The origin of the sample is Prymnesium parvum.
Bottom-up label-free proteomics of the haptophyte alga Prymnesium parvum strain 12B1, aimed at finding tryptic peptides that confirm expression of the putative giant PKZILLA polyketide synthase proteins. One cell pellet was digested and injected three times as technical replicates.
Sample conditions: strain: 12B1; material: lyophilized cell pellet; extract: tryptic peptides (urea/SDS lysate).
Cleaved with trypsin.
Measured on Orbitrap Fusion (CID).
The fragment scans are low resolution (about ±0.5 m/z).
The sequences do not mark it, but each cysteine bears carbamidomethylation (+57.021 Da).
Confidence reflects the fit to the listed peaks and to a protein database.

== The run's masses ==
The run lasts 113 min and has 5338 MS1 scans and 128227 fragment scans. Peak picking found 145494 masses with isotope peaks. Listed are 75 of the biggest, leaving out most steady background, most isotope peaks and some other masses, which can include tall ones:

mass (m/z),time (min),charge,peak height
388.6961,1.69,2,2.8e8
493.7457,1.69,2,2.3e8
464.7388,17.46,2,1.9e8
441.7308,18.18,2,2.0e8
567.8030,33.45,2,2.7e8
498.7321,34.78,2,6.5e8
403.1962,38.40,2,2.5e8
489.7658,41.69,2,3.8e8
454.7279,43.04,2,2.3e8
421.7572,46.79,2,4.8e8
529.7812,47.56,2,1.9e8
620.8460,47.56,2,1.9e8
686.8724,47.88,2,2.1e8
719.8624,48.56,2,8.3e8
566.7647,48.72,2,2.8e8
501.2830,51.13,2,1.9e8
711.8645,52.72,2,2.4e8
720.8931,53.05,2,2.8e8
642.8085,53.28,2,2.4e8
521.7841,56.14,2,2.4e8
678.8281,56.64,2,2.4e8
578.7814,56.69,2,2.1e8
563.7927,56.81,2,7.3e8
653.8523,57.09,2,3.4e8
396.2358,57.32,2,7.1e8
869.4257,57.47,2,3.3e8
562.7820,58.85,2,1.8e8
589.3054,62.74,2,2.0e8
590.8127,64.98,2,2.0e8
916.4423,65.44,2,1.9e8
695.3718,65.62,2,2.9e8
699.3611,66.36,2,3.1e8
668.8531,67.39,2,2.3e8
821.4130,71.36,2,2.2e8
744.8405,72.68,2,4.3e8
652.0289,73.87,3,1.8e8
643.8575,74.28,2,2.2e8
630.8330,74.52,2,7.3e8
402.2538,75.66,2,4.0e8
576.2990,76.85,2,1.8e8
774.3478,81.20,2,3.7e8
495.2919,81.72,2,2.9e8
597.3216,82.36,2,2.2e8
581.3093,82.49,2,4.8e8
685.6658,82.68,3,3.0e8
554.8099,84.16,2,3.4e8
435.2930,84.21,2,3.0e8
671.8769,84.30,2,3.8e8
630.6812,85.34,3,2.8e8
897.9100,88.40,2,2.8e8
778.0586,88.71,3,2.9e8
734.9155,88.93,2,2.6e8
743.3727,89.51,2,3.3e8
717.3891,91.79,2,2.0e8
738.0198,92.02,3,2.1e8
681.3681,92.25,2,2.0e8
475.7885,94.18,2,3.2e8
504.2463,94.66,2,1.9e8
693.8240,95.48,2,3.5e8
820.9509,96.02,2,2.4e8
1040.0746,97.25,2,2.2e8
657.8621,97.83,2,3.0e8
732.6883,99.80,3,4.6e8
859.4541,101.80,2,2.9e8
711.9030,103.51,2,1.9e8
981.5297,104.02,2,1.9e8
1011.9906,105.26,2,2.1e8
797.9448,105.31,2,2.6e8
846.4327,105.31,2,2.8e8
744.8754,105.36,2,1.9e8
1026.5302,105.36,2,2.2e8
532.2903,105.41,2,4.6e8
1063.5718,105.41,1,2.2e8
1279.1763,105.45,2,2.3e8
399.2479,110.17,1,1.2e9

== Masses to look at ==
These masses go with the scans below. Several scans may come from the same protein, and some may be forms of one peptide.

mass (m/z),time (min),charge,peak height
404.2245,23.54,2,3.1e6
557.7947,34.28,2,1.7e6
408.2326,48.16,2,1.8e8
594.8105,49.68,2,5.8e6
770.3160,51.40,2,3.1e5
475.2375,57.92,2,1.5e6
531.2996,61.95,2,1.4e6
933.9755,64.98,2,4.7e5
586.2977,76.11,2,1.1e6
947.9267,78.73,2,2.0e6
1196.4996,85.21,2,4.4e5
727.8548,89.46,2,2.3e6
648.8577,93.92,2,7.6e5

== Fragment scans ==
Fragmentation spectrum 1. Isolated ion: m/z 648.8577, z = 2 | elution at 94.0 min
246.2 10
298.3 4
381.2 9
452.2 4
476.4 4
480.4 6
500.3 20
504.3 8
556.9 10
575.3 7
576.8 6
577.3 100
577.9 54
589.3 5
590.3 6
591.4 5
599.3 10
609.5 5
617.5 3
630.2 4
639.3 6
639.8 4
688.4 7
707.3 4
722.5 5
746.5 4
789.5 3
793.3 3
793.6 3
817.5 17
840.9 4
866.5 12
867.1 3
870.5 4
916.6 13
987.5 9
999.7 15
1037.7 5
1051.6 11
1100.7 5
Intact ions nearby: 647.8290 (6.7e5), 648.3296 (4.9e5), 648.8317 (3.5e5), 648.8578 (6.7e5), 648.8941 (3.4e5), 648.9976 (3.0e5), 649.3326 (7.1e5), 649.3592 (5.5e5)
Interpreted peaks: 246.2: y2; 381.2: b4; 476.4: y4; 480.4: b5; 575.3: y5; 599.3: y11^2+; 609.5: b6; 688.4: y6; 722.5: b7; 793.6: a8; 817.5: y7; 916.6: y8; 987.5: y9; 1051.6: b10; 1100.7: y10
Plausible peptides: {"VPLAVEIVDDAR": "99%"}
Protein: PH domain-containing protein (AB1Y20_012055, A0AB34IN20)

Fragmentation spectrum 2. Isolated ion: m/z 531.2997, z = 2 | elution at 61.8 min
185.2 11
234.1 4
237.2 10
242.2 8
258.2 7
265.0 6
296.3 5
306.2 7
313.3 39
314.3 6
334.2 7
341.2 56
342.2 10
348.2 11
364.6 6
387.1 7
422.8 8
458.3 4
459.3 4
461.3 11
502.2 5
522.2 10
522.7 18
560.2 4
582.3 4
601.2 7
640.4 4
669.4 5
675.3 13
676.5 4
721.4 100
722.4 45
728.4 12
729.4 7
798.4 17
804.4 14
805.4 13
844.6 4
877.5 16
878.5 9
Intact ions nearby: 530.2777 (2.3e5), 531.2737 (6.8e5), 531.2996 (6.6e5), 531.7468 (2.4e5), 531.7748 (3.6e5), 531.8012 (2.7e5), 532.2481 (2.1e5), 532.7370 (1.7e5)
Interpreted peaks: 185.2: b2; 242.2: b3; 341.2: b4; 522.2: parent-H2O^2+; 721.4: y7; 722.4: y7 iso1; 844.6: b9; 877.5: y9; 878.5: y9 iso1
Plausible peptides: {"LAGVPSTFAAK": "90%"}
Protein: PH domain-containing protein (AB1Y20_012055, A0AB34IN20)

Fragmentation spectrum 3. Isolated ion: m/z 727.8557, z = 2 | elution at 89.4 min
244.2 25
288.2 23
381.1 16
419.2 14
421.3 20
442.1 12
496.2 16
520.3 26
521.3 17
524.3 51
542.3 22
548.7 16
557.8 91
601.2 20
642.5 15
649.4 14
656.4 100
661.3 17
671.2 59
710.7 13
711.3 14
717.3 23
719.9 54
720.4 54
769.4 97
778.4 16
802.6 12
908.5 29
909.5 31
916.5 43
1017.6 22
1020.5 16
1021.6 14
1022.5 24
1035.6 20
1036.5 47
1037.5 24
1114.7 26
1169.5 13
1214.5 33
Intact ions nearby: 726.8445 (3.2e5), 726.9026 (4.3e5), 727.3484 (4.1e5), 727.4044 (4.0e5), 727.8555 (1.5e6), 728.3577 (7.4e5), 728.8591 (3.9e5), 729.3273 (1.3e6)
Interpreted peaks: 288.2: y2 or b3; 419.2: y3; 520.3: y4; 661.3: b6-H2O; 1020.5: y8; 1036.5: b9; 1037.5: b9 iso1
Plausible peptides: {"TEGFLMQQTMLR": "90%"}
Protein: lactoylglutathione lyase (AB1Y20_004699, A0AB34IZJ3)

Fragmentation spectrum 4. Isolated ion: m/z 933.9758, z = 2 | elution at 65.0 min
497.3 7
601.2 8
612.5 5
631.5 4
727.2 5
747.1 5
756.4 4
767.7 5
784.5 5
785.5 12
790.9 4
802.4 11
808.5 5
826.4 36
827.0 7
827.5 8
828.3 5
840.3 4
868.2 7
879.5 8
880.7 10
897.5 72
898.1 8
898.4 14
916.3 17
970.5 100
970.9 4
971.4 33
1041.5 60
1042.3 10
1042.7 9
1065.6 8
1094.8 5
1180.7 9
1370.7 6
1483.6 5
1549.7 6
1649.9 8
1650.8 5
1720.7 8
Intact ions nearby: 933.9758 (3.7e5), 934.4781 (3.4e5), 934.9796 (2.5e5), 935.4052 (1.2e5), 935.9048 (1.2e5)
Interpreted peaks: 497.3: b6; 612.5: b7; 631.5: y7; 784.5: y10-H2O; 785.5: y10-NH3; 802.4: y10; 808.5: b9-H2O; 826.4: b9; 879.5: b10-H2O; 897.5: b10; 970.5: y12; 1041.5: y13; 1065.6: b12; 1370.7: y16; 1649.9: b20; 1650.8: b20 iso1; 1720.7: b21
Plausible peptides: {"VAAAALDDVAPAGGGGDAAVAK": "90%"}
Protein: N-alpha-acetyltransferase 35, NatC auxiliary subunit (AB1Y20_005798, A0AB34IZW0)

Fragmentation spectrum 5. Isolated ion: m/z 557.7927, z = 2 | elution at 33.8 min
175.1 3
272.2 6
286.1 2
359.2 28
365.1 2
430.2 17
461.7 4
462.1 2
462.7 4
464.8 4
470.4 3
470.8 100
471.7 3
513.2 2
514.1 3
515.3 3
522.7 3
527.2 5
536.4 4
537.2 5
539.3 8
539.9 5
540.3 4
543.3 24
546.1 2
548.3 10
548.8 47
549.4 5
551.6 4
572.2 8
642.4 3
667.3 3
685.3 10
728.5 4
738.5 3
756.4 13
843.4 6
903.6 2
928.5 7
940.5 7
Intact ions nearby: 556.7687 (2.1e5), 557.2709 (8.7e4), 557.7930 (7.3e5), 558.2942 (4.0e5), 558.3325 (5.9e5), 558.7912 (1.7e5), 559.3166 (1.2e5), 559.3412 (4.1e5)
Interpreted peaks: 359.2: b4 or y3; 430.2: y4; 470.8: y9^2+; 543.3: y5; 548.8: parent-H2O^2+; 572.2: b6; 642.4: y6; 667.3: b7-H2O; 685.3: b7; 756.4: y7 or b8
Plausible peptides: {"SSPSNVIASPR": "99%"}
Protein: PH domain-containing protein (AB1Y20_012055, A0AB34IN20)

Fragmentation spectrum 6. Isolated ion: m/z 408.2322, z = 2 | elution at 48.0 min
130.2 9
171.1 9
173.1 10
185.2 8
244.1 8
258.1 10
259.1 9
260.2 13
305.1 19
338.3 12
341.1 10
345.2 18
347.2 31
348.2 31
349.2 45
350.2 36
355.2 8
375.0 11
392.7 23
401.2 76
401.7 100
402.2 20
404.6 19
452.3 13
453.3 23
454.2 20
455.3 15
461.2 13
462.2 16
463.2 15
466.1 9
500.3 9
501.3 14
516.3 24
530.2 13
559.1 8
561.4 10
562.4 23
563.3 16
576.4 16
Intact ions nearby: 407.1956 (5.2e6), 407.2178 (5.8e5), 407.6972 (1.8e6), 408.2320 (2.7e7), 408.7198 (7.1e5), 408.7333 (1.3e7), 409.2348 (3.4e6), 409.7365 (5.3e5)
Interpreted peaks: none
Plausible peptides: not identified

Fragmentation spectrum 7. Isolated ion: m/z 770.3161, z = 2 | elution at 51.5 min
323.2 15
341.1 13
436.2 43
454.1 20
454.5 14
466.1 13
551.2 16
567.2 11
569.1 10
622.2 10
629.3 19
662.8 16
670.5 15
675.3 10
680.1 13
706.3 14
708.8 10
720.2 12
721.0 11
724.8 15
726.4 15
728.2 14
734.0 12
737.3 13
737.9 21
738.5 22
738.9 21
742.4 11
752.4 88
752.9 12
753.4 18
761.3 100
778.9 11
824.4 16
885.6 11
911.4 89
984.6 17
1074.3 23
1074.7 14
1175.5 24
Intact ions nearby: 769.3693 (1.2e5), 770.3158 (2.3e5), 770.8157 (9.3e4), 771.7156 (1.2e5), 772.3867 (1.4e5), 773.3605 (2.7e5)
Interpreted peaks: 466.1: b4; 551.2: y4; 622.2: y5; 629.3: b5; 737.3: y6; 761.3: parent-H2O^2+; 824.4: y7; 911.4: y8; 1074.3: y9; 1175.5: y10
Plausible peptides: {"YSNTYSSDANFDR": "99%"}
Protein: HEAT repeat-containing protein 1 (AB1Y20_003768, A0AB34J877)

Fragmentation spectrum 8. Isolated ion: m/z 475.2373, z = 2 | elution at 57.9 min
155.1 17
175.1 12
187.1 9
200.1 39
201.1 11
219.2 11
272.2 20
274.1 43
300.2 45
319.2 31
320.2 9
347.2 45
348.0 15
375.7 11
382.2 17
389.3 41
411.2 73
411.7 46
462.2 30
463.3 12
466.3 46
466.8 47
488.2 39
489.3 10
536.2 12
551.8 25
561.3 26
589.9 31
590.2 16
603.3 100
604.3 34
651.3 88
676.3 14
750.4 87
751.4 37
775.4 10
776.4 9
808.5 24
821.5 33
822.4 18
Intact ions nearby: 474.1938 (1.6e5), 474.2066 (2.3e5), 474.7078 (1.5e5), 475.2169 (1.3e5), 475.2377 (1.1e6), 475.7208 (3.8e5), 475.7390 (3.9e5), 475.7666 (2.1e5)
Interpreted peaks: 175.1: y1; 200.1: b3; 274.1: y2; 347.2: b4; 375.7: y6^2+; 389.3: y3; 411.2: y7^2+; 462.2: b5; 463.3: b5 iso1; 466.3: parent-H2O^2+; 488.2: y4; 489.3: y4 iso1; 561.3: b6; 603.3: y5; 604.3: y5 iso1; 676.3: b7; 750.4: y6; 751.4: y6 iso1; 775.4: b8; 821.5: y7; 822.4: y7 iso1
Plausible peptides: {"GAAFDVDVR": "99%"}
Protein: PH domain-containing protein (AB1Y20_012055, A0AB34IN20)

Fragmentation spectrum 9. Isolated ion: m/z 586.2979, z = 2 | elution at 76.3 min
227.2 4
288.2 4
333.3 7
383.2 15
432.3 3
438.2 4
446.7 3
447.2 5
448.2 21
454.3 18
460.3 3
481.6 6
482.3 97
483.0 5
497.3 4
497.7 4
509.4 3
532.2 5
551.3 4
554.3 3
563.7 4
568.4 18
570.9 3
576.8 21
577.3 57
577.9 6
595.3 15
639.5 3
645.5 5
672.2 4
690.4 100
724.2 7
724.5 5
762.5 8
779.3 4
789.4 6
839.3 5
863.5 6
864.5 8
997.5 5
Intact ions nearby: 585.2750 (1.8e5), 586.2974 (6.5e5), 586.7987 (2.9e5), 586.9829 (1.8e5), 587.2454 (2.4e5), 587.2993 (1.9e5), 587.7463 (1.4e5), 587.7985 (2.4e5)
Interpreted peaks: 333.3: y3; 383.2: b4; 448.2: y4; 454.3: a5; 482.3: b5; 595.3: b6; 672.2: y6-H2O; 690.4: y6; 724.5: b7; 789.4: y7; 839.3: b8; 997.5: b10
Plausible peptides: {"(pyro)-QGTLVLEDGTR": "99%"}
Protein: Carbamoyl-phosphate synthase small subunit N-terminal domain-containing protein (AB1Y20_019222, A0AB34JTR3)

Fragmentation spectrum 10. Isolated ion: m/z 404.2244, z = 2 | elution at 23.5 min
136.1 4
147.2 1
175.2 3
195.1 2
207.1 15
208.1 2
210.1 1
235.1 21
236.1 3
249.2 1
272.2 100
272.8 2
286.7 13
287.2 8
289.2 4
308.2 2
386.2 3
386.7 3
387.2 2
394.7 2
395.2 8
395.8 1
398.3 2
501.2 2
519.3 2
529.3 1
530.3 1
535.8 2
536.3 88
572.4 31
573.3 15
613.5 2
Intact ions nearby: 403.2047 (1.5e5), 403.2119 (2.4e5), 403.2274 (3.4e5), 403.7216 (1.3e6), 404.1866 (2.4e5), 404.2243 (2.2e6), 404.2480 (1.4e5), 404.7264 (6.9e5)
Interpreted peaks: 175.2: y1; 195.1: b2; 272.2: y2; 308.2: b3; 387.2: y3; 395.2: parent-H2O^2+; 519.3: b5-NH3; 536.3: b5
Plausible peptides: {"GHLLDPR": "95%"}
Protein: Carbamoyl-phosphate synthase small subunit N-terminal domain-containing protein (AB1Y20_019222, A0AB34JTR3)

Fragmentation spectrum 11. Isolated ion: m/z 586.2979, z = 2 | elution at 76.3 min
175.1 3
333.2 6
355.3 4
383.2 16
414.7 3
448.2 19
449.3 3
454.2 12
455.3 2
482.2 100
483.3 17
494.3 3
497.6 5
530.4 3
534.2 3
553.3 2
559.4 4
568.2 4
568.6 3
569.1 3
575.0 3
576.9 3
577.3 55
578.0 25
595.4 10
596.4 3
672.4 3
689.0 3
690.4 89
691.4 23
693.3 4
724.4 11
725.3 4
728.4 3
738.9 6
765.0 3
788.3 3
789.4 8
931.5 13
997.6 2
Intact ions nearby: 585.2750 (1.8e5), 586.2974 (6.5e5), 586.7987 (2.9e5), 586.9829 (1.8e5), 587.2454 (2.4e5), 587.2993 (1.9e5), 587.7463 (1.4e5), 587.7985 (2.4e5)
Same precursor as scan 9 and at about the same time. The peaks in common include scan 9's b5, b6, b7, b10, y3, y4, y6 and y7.
Interpreted peaks: 175.1: y1; 333.2: y3; 355.3: a4; 383.2: b4; 448.2: y4; 449.3: y4 iso1; 454.2: a5; 482.2: b5; 483.3: b5 iso1; 559.4: y5-H2O; 595.4: b6; 596.4: b6 iso1; 672.4: y6-H2O; 690.4: y6; 691.4: y6 iso1; 724.4: b7; 725.3: b7 iso1; 789.4: y7; 997.6: b10
Plausible peptides: {"(pyro)-QGTLVLEDGTR": "99%"}
Protein: Carbamoyl-phosphate synthase small subunit N-terminal domain-containing protein (AB1Y20_019222, A0AB34JTR3)

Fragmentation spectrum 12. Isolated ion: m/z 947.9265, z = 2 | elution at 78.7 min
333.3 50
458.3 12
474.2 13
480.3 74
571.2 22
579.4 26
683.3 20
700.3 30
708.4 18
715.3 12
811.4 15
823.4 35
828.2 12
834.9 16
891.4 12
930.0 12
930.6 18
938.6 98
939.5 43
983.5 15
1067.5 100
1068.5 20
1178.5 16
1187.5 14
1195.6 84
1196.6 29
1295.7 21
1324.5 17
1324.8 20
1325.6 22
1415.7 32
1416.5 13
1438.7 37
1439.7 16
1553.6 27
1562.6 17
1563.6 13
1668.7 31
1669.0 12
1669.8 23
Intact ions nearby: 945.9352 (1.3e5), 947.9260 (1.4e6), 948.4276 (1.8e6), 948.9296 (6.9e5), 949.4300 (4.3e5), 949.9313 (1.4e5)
Interpreted peaks: 333.3: y3; 480.3: y4; 571.2: b5; 579.4: y5; 683.3: b6-NH3; 700.3: b6; 708.4: y6; 811.4: b7-NH3; 823.4: y7; 828.2: b7; 834.9: y14^2+; 891.4: y15^2+; 938.6: y8; 939.5: y8 iso1; 1067.5: y9; 1068.5: y9 iso1; 1178.5: y10-NH3; 1187.5: b10; 1195.6: y10; 1196.6: y10 iso1; 1324.8: y11; 1415.7: b12; 1416.5: b12 iso1; 1438.7: y12; 1439.7: y12 iso1; 1553.6: y13; 1562.6: b13; 1563.6: b13 iso1; 1668.7: y14
Plausible peptides: {"IIDDNEQEDDEVFSVK": "99%"}
Protein: PH domain-containing protein (AB1Y20_012055, A0AB34IN20)

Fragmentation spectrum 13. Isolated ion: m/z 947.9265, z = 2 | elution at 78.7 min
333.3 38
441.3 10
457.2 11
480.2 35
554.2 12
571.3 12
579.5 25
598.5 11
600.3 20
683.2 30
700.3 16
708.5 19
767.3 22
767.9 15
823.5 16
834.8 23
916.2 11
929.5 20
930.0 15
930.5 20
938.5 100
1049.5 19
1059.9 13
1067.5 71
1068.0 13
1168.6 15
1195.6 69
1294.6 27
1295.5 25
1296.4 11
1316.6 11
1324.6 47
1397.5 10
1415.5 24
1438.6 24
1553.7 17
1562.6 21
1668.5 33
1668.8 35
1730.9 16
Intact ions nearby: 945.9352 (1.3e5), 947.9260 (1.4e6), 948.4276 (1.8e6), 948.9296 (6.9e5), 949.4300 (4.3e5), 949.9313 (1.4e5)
The same precursor as scan 12 and at about the same time. Shared peaks include that scan's y8, y9, y10, y11, y12, y13, y14 and y14^2+.
Interpreted peaks: 333.3: y3; 457.2: b4; 480.2: y4; 554.2: b5-NH3; 571.3: b5; 579.5: y5; 598.5: y10^2+; 683.2: b6-NH3; 700.3: b6; 708.5: y6; 823.5: y7; 834.8: y14^2+; 929.5: a8; 938.5: y8; 1049.5: y9-H2O; 1067.5: y9; 1195.6: y10; 1316.6: b11; 1324.6: y11; 1397.5: b12-H2O; 1415.5: b12; 1438.6: y12; 1553.7: y13; 1562.6: b13; 1668.8: y14; 1730.9: b15-H2O
Plausible peptides: {"IIDDNEQEDDEVFSVK": "99%"}
Protein: PH domain-containing protein (AB1Y20_012055, A0AB34IN20)

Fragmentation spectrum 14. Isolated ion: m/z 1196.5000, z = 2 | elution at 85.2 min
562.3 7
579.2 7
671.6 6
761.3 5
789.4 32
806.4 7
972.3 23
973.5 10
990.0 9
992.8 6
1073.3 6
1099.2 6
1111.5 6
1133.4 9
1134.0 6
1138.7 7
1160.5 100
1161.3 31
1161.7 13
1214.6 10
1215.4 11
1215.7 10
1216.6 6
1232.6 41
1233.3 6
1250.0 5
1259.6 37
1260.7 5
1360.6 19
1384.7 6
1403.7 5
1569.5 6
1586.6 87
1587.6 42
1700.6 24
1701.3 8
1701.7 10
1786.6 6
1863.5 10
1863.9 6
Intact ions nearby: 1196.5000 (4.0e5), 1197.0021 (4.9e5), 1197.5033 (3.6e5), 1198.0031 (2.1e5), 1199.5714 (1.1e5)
Interpreted peaks: 562.3: y4-NH3; 579.2: y4; 789.4: b7-NH3; 806.4: b7; 972.3: y7; 973.5: y7 iso1; 1073.3: y8; 1111.5: y18^2+; 1133.4: b10; 1160.5: y9; 1161.3: y9 iso1; 1214.6: b11-H2O; 1215.4: b11-NH3; 1232.6: b11; 1259.6: y10; 1260.7: y10 iso1; 1360.6: y11; 1403.7: b13-NH3; 1569.5: y13-NH3; 1586.6: y13; 1587.6: y13 iso1; 1700.6: y14; 1863.9: y15
Plausible peptides: {"AVMINYNPETVSTDYDECDR": "99%"}
Protein: Carbamoyl-phosphate synthase small subunit N-terminal domain-containing protein (AB1Y20_019222, A0AB34JTR3)

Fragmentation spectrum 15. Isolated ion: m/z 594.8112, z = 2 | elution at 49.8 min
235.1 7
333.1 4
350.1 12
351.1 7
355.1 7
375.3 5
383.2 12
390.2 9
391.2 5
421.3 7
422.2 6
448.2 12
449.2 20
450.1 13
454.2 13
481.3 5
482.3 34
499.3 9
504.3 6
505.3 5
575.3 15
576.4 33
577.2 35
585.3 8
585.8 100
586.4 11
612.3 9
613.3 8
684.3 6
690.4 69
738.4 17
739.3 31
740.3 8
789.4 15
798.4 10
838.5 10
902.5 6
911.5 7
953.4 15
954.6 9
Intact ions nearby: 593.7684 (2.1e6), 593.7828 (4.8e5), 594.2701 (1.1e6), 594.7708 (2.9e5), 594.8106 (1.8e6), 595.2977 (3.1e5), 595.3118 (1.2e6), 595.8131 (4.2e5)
Against scan 9, this peptide measures about 17.03 Da heavier. Shared peaks include that scan's y3, y4, y6 and y7. Shifted by that mass: that scan's b5 to 499.3, b6 to 612.3.
Interpreted peaks: 333.1: y3; 383.2: b4-NH3; 448.2: y4; 481.3: b5-H2O; 482.3: b5-NH3; 499.3: b5; 577.2: y5; 585.8: parent-H2O^2+; 612.3: b6; 690.4: y6; 789.4: y7; 838.5: b8-H2O; 902.5: y8
Plausible peptides: {"QGTLVLEDGTR": "99%"}
Protein: Carbamoyl-phosphate synthase small subunit N-terminal domain-containing protein (AB1Y20_019222, A0AB34JTR3)

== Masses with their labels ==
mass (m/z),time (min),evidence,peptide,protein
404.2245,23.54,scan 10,GHLLDPR,Carbamoyl-phosphate synthase small subunit N-terminal domain-containing protein (A0AB34JTR3)
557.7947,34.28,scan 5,SSPSNVIASPR,PH domain-containing protein (A0AB34IN20)
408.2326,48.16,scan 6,unassigned,-
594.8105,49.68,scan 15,QGTLVLEDGTR,Carbamoyl-phosphate synthase small subunit N-terminal domain-containing protein (A0AB34JTR3)
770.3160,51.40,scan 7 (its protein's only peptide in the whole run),YSNTYSSDANFDR,HEAT repeat-containing protein 1 (A0AB34J877) (rests on one peptide)
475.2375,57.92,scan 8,GAAFDVDVR,PH domain-containing protein (A0AB34IN20)
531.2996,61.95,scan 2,LAGVPSTFAAK,PH domain-containing protein (A0AB34IN20)
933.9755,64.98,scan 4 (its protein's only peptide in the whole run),VAAAALDDVAPAGGGGDAAVAK,"N-alpha-acetyltransferase 35, NatC auxiliary subunit (A0AB34IZW0) (rests on one peptide)"
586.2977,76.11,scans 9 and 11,(pyro)-QGTLVLEDGTR,Carbamoyl-phosphate synthase small subunit N-terminal domain-containing protein (A0AB34JTR3)
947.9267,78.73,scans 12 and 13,IIDDNEQEDDEVFSVK,PH domain-containing protein (A0AB34IN20)
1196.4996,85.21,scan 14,AVMINYNPETVSTDYDECDR,Carbamoyl-phosphate synthase small subunit N-terminal domain-containing protein (A0AB34JTR3)
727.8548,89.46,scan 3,TEGFLMQQTMLR,lactoylglutathione lyase (A0AB34IZJ3)
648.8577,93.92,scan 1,VPLAVEIVDDAR,PH domain-containing protein (A0AB34IN20)

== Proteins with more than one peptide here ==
- Scans 1, 2, 5, 8, 12 and 13: 5 peptides of PH domain-containing protein (AB1Y20_012055, A0AB34IN20). These scans cover residues 102-112, 166-176, 628-643, 696-704 and 734-745 of its 1044 residues.
- Scans 9, 10, 11, 14 and 15: 3 peptides of Carbamoyl-phosphate synthase small subunit N-terminal domain-containing protein (AB1Y20_019222, A0AB34JTR3). These scans cover residues 90-100, 182-201 and 274-280 of its 287 residues.